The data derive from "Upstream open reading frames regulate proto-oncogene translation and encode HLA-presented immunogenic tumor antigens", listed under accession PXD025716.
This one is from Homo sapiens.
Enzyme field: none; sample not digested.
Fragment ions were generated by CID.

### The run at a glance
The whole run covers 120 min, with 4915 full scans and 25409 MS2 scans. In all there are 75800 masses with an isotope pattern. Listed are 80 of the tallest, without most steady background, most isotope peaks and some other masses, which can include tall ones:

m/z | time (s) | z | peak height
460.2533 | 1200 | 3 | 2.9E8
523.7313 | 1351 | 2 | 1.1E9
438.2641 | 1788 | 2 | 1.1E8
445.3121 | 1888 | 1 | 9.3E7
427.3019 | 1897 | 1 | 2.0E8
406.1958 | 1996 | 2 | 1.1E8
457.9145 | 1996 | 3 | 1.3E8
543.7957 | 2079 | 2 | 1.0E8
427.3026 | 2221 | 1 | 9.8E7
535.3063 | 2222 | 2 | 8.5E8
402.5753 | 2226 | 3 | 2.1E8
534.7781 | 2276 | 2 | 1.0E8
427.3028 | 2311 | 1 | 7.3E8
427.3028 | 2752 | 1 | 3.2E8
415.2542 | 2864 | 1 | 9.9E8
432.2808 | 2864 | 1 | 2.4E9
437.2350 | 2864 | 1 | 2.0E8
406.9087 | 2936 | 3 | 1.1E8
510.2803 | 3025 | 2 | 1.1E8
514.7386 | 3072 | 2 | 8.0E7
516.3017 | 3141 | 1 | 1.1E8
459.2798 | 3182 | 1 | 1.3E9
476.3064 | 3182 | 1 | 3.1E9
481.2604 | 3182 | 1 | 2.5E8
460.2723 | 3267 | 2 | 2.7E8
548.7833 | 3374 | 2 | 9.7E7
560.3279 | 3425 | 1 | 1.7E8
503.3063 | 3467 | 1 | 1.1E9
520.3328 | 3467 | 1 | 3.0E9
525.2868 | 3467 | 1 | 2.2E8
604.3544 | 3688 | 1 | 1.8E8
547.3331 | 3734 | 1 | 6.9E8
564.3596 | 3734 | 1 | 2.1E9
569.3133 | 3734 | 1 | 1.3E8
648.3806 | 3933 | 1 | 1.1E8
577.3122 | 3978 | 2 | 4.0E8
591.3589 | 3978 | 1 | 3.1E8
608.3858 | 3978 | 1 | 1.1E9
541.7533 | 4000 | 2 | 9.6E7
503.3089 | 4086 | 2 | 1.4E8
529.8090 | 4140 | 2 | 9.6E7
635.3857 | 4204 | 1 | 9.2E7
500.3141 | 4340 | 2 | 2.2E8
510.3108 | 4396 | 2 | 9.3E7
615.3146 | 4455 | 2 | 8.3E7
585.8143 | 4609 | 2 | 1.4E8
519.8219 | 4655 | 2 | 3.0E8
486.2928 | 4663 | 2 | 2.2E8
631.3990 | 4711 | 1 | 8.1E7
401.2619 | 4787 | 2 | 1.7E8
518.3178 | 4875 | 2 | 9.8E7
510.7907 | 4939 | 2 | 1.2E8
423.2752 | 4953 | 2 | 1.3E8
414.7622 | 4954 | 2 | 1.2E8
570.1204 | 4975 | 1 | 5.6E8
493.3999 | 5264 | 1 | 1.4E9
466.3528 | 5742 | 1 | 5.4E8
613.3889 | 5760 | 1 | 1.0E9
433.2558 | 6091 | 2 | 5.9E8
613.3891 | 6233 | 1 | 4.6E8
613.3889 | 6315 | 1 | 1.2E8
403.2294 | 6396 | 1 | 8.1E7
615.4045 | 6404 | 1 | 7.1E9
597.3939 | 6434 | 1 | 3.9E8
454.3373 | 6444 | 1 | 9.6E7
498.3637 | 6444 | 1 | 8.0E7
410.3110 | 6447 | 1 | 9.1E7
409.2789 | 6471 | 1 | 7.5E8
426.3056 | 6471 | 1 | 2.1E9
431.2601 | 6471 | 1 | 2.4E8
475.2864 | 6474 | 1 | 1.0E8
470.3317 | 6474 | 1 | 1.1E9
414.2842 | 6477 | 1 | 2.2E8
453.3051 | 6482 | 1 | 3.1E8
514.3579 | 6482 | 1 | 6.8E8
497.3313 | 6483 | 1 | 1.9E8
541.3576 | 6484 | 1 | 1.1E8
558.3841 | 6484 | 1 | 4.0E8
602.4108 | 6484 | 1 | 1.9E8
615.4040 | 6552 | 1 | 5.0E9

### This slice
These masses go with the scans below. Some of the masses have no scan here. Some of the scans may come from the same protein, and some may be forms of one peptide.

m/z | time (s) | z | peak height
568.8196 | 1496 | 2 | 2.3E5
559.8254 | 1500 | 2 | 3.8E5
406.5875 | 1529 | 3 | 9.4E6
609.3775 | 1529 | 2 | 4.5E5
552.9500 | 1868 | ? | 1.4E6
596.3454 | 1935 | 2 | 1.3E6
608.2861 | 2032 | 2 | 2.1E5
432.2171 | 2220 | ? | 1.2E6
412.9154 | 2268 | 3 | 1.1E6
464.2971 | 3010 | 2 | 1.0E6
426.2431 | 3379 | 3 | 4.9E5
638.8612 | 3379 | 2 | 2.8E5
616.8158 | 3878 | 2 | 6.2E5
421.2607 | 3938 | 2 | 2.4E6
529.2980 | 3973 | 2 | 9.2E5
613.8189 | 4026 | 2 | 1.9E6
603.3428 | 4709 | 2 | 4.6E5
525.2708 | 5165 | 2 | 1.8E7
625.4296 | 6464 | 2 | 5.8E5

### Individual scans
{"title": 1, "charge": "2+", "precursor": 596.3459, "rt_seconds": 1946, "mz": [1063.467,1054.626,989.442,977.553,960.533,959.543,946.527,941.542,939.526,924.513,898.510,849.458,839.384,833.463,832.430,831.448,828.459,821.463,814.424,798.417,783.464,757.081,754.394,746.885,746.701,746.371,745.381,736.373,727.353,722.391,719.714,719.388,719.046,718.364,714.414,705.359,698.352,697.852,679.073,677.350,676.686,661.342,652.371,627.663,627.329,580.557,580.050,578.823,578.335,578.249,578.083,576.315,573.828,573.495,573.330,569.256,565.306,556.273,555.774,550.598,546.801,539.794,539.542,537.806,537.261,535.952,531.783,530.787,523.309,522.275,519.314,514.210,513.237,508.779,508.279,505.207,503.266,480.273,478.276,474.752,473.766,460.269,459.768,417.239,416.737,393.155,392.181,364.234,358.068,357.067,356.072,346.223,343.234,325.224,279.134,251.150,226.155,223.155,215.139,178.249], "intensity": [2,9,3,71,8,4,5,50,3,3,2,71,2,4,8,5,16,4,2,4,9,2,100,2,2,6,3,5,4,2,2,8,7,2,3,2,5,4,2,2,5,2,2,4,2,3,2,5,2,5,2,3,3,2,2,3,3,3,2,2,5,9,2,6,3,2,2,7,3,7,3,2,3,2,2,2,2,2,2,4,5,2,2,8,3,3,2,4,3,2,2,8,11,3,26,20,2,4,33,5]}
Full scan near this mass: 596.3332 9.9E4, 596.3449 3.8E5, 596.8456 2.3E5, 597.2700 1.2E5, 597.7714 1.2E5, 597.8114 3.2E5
Proposed peptide: HLINSNGIKPV [99%]
From: Deoxynucleoside triphosphate triphosphohydrolase SAMHD1 (SAMHD1, Q9Y3Z3)
Fragment ions: 215.139 y2 | 223.155 a2 | 226.155 int(KP) | 251.150 b2 | 325.224 y3-H2O | 343.234 y3 | 346.223 b3-H2O | 364.234 b3 | 460.269 b4-H2O | 478.276 b4 | 480.273 b9-H2O++ | 537.806 b10++ | 565.306 b5 | 661.342 b6-H2O | 714.414 y7 | 718.364 b7-H2O | 736.373 b7 | 821.463 a8 | 828.459 y8 | 831.448 b8-H2O | 832.430 b8-NH3 | 849.458 b8 | 924.513 y9-NH3 | 941.542 y9 | 959.543 b9-H2O | 960.533 b9-NH3 | 977.553 b9 | 1054.626 y10

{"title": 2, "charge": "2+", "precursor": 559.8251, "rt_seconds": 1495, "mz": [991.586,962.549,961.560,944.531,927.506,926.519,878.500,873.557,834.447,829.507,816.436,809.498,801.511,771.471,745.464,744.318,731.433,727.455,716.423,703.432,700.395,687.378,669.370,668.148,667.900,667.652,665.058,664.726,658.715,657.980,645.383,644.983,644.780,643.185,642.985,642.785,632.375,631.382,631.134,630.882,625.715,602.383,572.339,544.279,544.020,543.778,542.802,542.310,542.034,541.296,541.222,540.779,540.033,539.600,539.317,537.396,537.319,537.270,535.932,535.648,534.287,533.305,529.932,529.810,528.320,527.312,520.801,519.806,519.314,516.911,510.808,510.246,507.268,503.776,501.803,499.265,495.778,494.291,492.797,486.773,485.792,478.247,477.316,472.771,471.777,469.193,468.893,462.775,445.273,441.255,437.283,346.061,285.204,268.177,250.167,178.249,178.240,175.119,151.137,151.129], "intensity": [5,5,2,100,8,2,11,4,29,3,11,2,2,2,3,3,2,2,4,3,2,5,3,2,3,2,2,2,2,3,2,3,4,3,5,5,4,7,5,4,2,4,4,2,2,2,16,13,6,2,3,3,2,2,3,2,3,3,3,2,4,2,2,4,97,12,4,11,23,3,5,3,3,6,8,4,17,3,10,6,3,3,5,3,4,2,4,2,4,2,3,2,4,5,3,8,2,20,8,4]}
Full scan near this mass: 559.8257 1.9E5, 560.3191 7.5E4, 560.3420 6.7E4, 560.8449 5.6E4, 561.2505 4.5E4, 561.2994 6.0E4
Proposed peptide: KRFGLNIDR [99%]
From: NADH dehydrogenase [ubiquinone] iron-sulfur protein 5 (NDUFS5, O43920)
Fragment ions: 175.119 y1 | 268.177 b2-NH3 | 285.204 b2 | 472.771 b8++ | 486.773 y8-H2O++ | 495.778 y8++ | 499.265 y4-H2O | 602.383 b5 | 669.370 y6-H2O | 687.378 y6 | 716.423 b6 | 801.511 a7 | 816.436 y7-H2O | 829.507 b7 | 834.447 y7 | 926.519 b8-H2O | 927.506 b8-NH3 | 944.531 b8
Likely co-fragmented peptide: KLFEKVKEV/2 at m/z 560.34, with 731.433 y6 | 745.464 b6 | 873.557 b7 | 878.500 y7 | 991.586 y8

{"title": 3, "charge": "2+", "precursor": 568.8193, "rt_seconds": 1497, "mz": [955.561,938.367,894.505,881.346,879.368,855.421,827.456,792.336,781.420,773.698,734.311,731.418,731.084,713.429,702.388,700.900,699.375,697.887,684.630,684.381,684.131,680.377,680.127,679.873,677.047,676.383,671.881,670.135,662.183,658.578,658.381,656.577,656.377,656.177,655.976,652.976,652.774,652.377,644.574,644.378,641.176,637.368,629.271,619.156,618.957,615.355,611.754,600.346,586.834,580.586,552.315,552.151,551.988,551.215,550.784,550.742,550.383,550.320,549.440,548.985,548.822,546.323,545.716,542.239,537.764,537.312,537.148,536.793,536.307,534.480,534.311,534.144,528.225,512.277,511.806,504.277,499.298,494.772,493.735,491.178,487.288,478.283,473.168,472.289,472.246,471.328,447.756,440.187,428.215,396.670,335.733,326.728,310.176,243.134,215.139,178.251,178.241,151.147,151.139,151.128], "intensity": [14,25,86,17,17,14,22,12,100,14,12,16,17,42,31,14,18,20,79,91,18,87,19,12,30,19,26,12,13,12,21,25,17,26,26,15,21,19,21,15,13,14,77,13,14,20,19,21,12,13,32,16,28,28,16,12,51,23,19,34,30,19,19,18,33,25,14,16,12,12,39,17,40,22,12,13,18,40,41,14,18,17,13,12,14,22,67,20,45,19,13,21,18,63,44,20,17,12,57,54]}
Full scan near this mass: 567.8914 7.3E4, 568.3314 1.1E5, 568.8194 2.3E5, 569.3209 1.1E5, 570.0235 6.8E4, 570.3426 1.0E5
Proposed peptide: IEITGAGGKKY [99%]
From: Deoxynucleoside triphosphate triphosphohydrolase SAMHD1 (SAMHD1, Q9Y3Z3)
Fragment ions: 215.139 a2 | 243.134 b2 | 310.176 y2 | 447.756 y9++ | 478.283 b10++ | 512.277 y10++ | 552.315 y5 | 680.377 y7 | 781.420 y8 | 827.456 b9 | 894.505 y9 | 955.561 b10

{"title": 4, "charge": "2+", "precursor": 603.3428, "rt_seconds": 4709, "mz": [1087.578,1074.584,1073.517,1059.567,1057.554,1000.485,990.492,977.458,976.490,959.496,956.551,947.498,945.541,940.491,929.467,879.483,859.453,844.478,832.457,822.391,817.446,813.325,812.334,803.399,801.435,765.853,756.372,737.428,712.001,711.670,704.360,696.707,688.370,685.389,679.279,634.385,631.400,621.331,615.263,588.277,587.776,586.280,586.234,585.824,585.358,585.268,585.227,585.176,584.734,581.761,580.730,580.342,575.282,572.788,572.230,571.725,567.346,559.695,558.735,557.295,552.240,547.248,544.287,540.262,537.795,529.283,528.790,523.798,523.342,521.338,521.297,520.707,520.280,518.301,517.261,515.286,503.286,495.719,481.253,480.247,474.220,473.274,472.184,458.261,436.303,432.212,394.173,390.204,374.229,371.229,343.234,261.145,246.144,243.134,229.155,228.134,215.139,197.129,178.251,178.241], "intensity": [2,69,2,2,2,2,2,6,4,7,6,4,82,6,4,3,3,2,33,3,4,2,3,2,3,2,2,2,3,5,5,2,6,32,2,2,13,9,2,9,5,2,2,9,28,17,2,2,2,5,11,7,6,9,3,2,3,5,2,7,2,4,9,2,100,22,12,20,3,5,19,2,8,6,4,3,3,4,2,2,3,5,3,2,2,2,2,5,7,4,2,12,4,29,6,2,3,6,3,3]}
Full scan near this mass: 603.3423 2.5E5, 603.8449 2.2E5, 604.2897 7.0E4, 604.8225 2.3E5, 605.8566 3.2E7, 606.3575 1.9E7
Proposed peptide: KLTDNIFLEI [99%]
From: Deoxynucleoside triphosphate triphosphohydrolase SAMHD1 (SAMHD1, Q9Y3Z3)
Fragment ions: 197.129 int(LT-H2O) | 215.139 int(LT) | 228.134 int(NI) | 243.134 y2-H2O | 261.145 y2 | 343.234 b3 | 374.229 y3 | 390.204 int(FLE) | 458.261 b4 | 473.274 b8++ | 503.286 y4-H2O | 521.297 y4 | 528.790 b9-H2O++ | 529.283 b9-NH3++ | 537.795 b9++ | 634.385 y5 | 685.389 b6 | 832.457 b7 | 945.541 b8 | 1057.554 b9-NH3 | 1059.567 y9-H2O | 1074.584 b9

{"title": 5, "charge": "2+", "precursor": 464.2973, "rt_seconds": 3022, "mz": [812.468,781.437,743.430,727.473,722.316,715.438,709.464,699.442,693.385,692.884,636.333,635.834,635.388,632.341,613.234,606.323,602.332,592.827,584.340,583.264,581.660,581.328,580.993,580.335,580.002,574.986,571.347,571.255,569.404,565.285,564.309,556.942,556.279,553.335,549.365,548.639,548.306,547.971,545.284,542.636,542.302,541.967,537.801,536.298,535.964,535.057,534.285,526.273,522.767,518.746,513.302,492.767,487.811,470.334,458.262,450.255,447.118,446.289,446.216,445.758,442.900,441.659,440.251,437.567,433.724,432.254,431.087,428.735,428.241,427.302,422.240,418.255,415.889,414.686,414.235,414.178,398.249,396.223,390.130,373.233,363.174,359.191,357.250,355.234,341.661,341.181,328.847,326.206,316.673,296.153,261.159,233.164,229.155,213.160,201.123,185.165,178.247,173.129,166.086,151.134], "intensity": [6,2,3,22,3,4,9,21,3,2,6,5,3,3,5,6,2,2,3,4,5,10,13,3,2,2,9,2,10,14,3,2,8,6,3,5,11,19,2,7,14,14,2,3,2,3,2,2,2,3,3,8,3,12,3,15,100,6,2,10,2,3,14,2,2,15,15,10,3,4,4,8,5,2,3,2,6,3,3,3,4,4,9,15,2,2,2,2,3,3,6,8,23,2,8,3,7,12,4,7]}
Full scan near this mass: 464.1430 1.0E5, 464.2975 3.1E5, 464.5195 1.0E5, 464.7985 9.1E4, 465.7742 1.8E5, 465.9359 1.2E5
Proposed peptide: SLGTVIKPL [99%]
From: Cyclin-dependent kinase 12 (CDK12, Q9NYV4)
Fragment ions: 173.129 a2 | 201.123 b2 | 229.155 y2 | 341.181 b4-H2O | 355.234 y7-H2O++ | 357.250 y3 | 359.191 b4 | 440.251 b5-H2O | 458.262 b5 | 470.334 y4 | 553.335 b6-H2O | 569.404 y5 | 571.347 b6 | 699.442 b7 | 709.464 y7-H2O | 727.473 y7

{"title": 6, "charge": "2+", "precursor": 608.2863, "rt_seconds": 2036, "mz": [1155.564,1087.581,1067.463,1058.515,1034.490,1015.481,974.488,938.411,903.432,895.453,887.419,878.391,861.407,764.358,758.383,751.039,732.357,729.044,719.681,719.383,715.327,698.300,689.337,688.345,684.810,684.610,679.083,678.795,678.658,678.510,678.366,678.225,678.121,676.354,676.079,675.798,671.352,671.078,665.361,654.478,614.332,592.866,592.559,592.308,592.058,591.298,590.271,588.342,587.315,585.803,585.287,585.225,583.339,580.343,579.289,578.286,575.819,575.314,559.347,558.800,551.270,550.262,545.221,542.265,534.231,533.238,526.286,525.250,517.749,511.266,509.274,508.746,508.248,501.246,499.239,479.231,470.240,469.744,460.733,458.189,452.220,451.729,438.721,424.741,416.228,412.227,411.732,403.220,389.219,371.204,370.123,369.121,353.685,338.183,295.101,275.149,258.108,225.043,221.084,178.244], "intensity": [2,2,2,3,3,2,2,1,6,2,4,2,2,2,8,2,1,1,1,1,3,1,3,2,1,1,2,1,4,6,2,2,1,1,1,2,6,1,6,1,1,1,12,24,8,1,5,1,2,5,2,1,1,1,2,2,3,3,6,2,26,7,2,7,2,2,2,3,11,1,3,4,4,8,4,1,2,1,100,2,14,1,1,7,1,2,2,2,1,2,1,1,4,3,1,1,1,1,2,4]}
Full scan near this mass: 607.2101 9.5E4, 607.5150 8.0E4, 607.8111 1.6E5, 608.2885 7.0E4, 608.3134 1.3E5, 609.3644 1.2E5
Proposed peptide: AEQESGLYRY [99%]
From: Midasin (MDN1, Q9NU22)
Fragment ions: 338.183 y2 | 458.189 b4 | 499.239 y8-H2O++ | 501.246 y3 | 508.248 y8++ | 508.746 b9-H2O++ | 517.749 b9++ | 545.221 b5 | 614.332 y4 | 671.352 y5 | 698.300 b7-NH3 | 715.327 b7 | 758.383 y6 | 878.391 b8 | 887.419 y7 | 1015.481 y8 | 1034.490 b9

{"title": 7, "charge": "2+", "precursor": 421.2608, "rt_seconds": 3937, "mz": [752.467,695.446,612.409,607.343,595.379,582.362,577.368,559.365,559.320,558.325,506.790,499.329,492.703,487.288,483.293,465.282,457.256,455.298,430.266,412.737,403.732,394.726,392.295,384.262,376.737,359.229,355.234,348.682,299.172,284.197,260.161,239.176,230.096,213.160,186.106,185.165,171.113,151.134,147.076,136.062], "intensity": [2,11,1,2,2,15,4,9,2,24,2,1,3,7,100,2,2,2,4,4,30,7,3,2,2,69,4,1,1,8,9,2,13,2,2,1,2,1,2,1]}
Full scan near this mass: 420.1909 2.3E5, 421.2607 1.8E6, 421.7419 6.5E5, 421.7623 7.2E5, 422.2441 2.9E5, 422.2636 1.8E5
Proposed peptide: GLIAGAVIGA [99%]
From: Platelet glycoprotein 4 (CD36, P16671)
Fragment ions: 147.076 y2 | 171.113 b2 | 185.165 int(VI-CO) | 213.160 int(VI) | 260.161 y3 | 284.197 b3 | 299.172 int(AGAV) | 355.234 b4 | 359.229 y4 | 430.266 y5 | 455.298 a6 | 465.282 b6-H2O | 483.293 b6 | 487.288 y6 | 558.325 y7 | 582.362 b7 | 695.446 b8 | 752.467 b9

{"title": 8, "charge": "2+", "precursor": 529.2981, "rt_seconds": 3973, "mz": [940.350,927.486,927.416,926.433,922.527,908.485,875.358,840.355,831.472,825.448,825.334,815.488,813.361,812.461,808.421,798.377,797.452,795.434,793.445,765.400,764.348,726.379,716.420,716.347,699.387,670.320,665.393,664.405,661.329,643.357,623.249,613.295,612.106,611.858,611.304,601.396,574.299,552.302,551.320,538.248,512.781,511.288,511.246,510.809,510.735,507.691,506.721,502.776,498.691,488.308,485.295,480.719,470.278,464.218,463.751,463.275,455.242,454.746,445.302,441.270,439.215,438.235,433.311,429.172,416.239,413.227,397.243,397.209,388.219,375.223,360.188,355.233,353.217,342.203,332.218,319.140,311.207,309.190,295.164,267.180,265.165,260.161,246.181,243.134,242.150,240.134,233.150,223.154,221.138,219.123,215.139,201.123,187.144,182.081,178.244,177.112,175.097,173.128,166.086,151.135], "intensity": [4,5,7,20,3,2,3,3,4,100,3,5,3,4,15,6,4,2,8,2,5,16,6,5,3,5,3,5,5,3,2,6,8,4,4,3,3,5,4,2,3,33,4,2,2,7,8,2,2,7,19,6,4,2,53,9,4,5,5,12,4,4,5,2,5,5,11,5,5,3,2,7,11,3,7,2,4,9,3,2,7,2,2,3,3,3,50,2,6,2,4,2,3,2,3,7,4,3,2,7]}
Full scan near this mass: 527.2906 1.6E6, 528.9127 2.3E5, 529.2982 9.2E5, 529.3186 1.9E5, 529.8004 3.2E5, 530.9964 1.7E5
Proposed peptide: QLNEQLVTL [85%]; alternatively SSPNLNIVTL [10%]
From: WD repeat-containing protein 36 (WDR36, Q8NI36)
Fragment ions under the best match: 215.139 y2-H2O | 233.150 y2 | 242.150 b2 | 332.218 y3 | 445.302 y4 | 613.295 b5 | 726.379 b6 | 797.452 a7 | 808.421 b7-NH3 | 825.448 b7 | 908.485 b8-H2O
Likely co-fragmented peptide: QLVDIIEKV/2 at m/z 528.82, with 246.181 y2 | 375.223 y3 | 488.308 y4 | 601.396 y5 | 716.420 y6 | 815.488 y7

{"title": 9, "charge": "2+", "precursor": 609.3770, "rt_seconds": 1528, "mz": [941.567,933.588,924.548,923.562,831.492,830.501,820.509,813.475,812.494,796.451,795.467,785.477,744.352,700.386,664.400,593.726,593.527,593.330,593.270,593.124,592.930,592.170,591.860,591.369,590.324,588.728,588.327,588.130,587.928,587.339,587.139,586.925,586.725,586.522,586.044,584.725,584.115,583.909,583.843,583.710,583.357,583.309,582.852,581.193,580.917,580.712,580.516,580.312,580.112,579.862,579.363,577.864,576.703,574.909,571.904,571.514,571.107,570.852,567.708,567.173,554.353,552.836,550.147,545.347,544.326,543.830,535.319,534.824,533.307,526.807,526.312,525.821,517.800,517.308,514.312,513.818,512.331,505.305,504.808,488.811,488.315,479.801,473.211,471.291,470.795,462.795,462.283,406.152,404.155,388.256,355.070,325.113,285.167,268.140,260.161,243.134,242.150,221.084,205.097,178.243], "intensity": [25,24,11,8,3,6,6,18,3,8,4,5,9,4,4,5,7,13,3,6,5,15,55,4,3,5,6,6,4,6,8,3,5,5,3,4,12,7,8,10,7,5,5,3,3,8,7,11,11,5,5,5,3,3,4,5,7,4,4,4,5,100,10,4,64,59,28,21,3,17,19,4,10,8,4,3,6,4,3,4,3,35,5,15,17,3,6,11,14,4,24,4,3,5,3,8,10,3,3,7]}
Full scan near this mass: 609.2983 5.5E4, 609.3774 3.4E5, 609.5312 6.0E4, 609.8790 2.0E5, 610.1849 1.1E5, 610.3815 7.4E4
Proposed peptide: QRLRYIKQL [99%]
From: Deoxynucleoside triphosphate triphosphohydrolase SAMHD1 (SAMHD1, Q9Y3Z3)
Fragment ions: 242.150 y2-H2O | 243.134 y2-NH3 | 260.161 y2 | 268.140 b2-NH3 | 285.167 b2 | 388.256 y3 | 470.795 b7-H2O++ | 471.291 b7-NH3++ | 479.801 b7++ | 533.307 int(YIKQ) | 534.824 b8-H2O++ | 535.319 b8-NH3++ | 543.830 b8++ | 545.347 y8++ | 554.353 b4 | 664.400 y5 | 700.386 b5-NH3 | 812.494 b6-H2O | 813.475 b6-NH3 | 820.509 y6 | 830.501 b6 | 933.588 y7 | 941.567 b7-NH3

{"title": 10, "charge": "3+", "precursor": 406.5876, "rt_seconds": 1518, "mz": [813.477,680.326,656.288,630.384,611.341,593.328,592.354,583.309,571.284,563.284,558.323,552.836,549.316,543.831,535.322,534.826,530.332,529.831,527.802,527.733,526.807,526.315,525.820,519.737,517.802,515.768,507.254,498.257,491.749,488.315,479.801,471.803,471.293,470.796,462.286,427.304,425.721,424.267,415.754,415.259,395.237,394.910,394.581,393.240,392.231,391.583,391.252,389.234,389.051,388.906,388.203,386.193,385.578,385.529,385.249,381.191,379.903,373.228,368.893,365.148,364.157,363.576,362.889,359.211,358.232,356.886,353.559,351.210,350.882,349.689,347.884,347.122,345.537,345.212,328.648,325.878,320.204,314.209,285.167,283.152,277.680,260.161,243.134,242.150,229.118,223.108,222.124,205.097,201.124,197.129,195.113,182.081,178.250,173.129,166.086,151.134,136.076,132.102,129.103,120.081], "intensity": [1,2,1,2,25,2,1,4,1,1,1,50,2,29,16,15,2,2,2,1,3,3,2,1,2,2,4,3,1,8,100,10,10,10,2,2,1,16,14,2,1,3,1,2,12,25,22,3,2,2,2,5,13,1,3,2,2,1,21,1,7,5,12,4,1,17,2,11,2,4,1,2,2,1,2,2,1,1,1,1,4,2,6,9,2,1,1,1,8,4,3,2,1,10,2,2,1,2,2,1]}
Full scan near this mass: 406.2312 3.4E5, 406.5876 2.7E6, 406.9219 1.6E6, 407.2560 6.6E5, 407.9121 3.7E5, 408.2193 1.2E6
The same neutral mass as scan 9, in a different charge state and at about the same time. Shared peaks include that scan's b2, b7++, b8++ and y2.
Proposed peptide: QRLRYIKQL [99%]
From: Deoxynucleoside triphosphate triphosphohydrolase SAMHD1 (SAMHD1, Q9Y3Z3)
Fragment ions: 132.102 y1 | 136.076 imm. Y | 242.150 y2-H2O | 243.134 y2-NH3 | 260.161 y2 | 277.680 b4++ | 285.167 b2 | 359.211 b5++ | 415.754 b6++ | 470.796 b7-H2O++ | 471.293 b7-NH3++ | 479.801 b7++ | 534.826 b8-H2O++ | 535.322 b8-NH3++ | 543.831 b8++ | 813.477 b6-NH3

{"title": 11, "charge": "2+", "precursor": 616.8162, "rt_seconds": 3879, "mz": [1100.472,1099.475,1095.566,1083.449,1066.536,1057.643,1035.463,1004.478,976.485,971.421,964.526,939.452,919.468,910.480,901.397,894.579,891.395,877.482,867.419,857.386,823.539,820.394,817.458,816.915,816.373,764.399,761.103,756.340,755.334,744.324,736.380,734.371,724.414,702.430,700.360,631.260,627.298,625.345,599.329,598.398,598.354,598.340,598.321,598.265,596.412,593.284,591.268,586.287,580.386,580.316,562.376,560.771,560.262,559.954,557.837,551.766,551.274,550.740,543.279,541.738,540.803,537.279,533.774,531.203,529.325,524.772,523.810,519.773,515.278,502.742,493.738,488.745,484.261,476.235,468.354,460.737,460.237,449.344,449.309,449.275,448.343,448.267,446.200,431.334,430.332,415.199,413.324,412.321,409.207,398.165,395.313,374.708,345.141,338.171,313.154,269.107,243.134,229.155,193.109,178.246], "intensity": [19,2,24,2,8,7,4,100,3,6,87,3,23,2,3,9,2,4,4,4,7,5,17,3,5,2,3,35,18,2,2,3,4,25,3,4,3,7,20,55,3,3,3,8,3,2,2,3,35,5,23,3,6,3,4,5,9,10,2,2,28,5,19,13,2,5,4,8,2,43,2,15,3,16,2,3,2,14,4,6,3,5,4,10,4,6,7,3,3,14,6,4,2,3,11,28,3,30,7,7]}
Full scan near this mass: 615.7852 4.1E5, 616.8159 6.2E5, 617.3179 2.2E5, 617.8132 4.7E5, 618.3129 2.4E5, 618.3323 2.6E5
Proposed peptide: HMFDGRFIPL [99%]
From: Deoxynucleoside triphosphate triphosphohydrolase SAMHD1 (SAMHD1, Q9Y3Z3)
Fragment ions: 229.155 y2 | 269.107 b2 | 398.165 b3-H2O | 446.200 b7++ | 493.738 b8-H2O++ | 502.742 b8++ | 531.203 b4 | 551.274 b9++ | 702.430 y6 | 744.324 b6 | 817.458 y7 | 891.395 b7 | 964.526 y8 | 976.485 a8 | 1004.478 b8 | 1095.566 y9
Likely co-fragmented peptide: WLDPNETNEI/2 at m/z 615.78, with 415.199 b3 | 476.235 y4 | 755.334 b6 | 816.373 y7 | 1099.475 b9

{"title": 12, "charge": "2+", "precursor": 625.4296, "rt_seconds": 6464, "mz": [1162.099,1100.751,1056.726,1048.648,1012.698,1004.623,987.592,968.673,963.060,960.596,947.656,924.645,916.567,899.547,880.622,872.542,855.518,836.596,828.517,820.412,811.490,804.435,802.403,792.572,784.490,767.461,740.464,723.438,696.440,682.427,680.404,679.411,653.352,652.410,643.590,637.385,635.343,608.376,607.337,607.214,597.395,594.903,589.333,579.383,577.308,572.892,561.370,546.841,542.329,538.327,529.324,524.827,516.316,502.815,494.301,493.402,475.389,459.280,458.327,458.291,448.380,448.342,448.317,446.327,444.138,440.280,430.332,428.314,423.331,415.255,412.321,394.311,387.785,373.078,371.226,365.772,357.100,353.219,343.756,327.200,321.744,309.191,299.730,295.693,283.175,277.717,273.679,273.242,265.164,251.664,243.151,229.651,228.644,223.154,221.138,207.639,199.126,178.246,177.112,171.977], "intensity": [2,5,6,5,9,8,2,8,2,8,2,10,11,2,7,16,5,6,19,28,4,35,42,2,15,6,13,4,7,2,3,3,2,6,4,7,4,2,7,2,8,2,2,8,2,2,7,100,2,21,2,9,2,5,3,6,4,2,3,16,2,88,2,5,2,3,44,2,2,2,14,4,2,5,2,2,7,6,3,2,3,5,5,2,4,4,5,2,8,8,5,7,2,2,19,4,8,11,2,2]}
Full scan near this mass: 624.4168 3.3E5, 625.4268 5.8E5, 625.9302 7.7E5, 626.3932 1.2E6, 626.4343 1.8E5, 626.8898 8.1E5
Proposed peptide: no peptide assigned

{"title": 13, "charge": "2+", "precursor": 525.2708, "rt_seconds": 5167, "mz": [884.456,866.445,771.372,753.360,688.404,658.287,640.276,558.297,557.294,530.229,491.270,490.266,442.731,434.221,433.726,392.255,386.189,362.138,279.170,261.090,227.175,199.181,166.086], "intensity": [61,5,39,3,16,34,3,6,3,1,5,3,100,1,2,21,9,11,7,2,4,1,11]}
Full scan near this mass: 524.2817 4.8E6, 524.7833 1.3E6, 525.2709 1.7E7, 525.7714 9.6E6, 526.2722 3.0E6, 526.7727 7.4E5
Proposed peptide: METPAQLLF [99%]
From: Immunoglobulin kappa variable 3D-20 (IGKV3D-20, A0A0C4DH25) (or a close relative)
Fragment ions: 166.086 y1 | 199.181 int(LL-CO) | 227.175 int(LL) | 261.090 b2 | 279.170 y2 | 362.138 b3 | 392.255 y3 | 530.229 b5 | 640.276 b6-H2O | 658.287 b6 | 688.404 y6 | 753.360 b7-H2O | 771.372 b7 | 866.445 b8-H2O | 884.456 b8

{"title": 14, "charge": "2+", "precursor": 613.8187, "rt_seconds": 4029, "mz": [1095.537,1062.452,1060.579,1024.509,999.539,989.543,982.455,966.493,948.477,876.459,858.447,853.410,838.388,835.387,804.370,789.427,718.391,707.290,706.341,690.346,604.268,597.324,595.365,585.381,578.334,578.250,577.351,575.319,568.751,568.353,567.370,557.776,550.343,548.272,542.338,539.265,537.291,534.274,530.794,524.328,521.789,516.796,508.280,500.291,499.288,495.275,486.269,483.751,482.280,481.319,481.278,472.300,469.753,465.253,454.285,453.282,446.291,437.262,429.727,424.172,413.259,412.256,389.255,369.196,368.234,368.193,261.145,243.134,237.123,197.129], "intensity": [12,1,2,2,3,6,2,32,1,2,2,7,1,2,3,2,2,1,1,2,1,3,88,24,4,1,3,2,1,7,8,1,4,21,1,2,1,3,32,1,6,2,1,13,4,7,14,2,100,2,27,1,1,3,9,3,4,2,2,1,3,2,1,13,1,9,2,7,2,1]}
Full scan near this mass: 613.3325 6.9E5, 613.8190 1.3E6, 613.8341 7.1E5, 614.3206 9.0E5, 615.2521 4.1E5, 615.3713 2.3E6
Proposed peptide: FLKADDYIEI [95%]
From: Deoxynucleoside triphosphate triphosphohydrolase SAMHD1 (SAMHD1, Q9Y3Z3)
Fragment ions: 243.134 y2-H2O | 261.145 y2 | 389.255 b3 | 483.751 b8++ | 537.291 y4 | 539.265 b9-H2O++ | 548.272 b9++ | 575.319 b5 | 690.346 b6 | 838.388 y7 | 853.410 b7 | 948.477 b8-H2O | 966.493 b8 | 1095.537 b9
Likely co-fragmented peptide: RYPTSIASLAF/2 at m/z 613.33, with 237.123 y2 | 508.280 y5 | 718.391 b6 | 789.427 b7 | 876.459 b8 | 989.543 b9 | 1060.579 b10

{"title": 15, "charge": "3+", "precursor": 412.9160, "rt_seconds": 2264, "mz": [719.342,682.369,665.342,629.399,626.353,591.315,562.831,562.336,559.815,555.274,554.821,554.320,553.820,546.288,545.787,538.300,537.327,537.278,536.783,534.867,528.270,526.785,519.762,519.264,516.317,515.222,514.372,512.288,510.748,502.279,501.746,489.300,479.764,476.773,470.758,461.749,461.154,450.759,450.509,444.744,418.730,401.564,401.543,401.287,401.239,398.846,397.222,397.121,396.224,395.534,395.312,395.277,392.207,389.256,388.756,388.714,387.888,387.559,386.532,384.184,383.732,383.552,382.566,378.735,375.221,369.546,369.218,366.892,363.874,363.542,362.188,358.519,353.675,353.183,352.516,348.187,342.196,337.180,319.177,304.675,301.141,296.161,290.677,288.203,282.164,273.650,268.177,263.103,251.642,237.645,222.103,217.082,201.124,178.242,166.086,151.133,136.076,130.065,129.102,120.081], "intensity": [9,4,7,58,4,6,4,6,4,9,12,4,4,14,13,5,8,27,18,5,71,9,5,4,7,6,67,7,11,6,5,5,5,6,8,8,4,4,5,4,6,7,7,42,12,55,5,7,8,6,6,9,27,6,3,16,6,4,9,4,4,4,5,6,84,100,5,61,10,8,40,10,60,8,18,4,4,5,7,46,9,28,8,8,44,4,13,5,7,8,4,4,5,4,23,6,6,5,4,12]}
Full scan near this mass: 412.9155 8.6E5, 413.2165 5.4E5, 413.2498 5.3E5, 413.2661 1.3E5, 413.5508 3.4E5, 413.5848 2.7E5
Proposed peptide: KRWHDLLRL [99%]
From: Midasin (MDN1, Q9NU22)
Fragment ions: 268.177 b2-NH3 | 288.203 y2 | 296.161 b4-NH3++ | 304.675 b4++ | 353.183 b5-H2O++ | 353.675 b5-NH3++ | 362.188 b5++ | 375.221 y6-NH3++ | 383.732 y6++ | 401.287 y3 | 418.730 b6++ | 476.773 y7++ | 514.372 y4 | 554.821 y8++ | 591.315 b4-NH3 | 629.399 y5

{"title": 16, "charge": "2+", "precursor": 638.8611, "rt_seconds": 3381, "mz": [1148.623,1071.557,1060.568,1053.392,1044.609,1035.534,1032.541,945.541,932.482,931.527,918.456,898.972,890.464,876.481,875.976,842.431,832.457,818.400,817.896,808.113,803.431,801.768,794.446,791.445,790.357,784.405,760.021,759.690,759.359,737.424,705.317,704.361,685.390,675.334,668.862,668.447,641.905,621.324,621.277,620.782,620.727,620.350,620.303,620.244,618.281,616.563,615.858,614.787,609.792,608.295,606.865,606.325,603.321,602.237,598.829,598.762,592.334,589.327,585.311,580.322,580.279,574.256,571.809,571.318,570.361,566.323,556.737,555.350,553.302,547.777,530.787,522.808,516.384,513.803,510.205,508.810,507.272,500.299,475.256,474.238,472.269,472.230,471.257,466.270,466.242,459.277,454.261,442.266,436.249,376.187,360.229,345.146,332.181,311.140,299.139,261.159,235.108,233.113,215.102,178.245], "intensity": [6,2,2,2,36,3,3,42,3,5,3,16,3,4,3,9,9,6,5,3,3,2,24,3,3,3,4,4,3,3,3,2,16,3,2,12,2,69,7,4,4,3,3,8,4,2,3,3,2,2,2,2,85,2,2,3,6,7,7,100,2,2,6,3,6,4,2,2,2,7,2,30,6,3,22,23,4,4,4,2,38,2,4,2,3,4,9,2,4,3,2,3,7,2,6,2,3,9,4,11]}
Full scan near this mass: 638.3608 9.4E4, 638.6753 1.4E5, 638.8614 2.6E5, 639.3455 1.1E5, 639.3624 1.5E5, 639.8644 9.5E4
Proposed peptide: KLKAEDFIVDV [99%]
From: Deoxynucleoside triphosphate triphosphohydrolase SAMHD1 (SAMHD1, Q9Y3Z3)
Fragment ions: 215.102 y2-H2O | 233.113 y2 | 332.181 y3 | 360.229 int(FIV) | 376.187 int(DFI) | 442.266 int(LKAE) | 475.256 int(DFIV) | 513.803 b9-H2O++ | 522.808 b9++ | 570.361 b5 | 571.318 b10-H2O++ | 571.809 b10-NH3++ | 580.322 b10++ | 592.334 y5 | 685.390 b6 | 818.400 y7-H2O | 832.457 b7 | 945.541 b8 | 1035.534 y9 | 1044.609 b9 | 1148.623 y10

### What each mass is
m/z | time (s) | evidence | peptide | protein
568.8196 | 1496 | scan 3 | IEITGAGGKKY | SAMHD1
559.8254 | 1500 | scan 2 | KRFGLNIDR | NDUFS5
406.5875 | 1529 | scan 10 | QRLRYIKQL | SAMHD1
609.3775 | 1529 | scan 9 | QRLRYIKQL | SAMHD1
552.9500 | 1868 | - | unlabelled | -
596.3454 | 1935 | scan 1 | HLINSNGIKPV | SAMHD1
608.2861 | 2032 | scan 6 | AEQESGLYRY | MDN1
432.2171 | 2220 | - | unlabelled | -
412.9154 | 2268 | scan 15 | KRWHDLLRL | MDN1
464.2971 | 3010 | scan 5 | SLGTVIKPL | CDK12
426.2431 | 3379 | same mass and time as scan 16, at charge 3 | KLKAEDFIVDV | SAMHD1
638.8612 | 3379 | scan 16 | KLKAEDFIVDV | SAMHD1
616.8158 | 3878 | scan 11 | HMFDGRFIPL | SAMHD1
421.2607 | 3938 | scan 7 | GLIAGAVIGA | CD36
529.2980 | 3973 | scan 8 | QLNEQLVTL | WDR36
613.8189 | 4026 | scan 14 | FLKADDYIEI | SAMHD1
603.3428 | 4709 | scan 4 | KLTDNIFLEI | SAMHD1
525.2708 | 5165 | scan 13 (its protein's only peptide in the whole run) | METPAQLLF | IGKV3D-20 (or a close relative) (rests on one peptide)
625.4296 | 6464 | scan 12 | unlabelled | -

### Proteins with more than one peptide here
- Scans 1, 3, 4, 9, 10, 11, 14 and 16: 7 peptides of Deoxynucleoside triphosphate triphosphohydrolase SAMHD1 (SAMHD1, Q9Y3Z3). These scans cover residues 142-150, 215-224, 243-253, 390-407, 421-430 and 492-502 of its 626 residues.
- Scans 6 and 15: 2 peptides of Midasin (MDN1, Q9NU22). These scans cover residues 759-767 and 3546-3555 of its 5596 residues.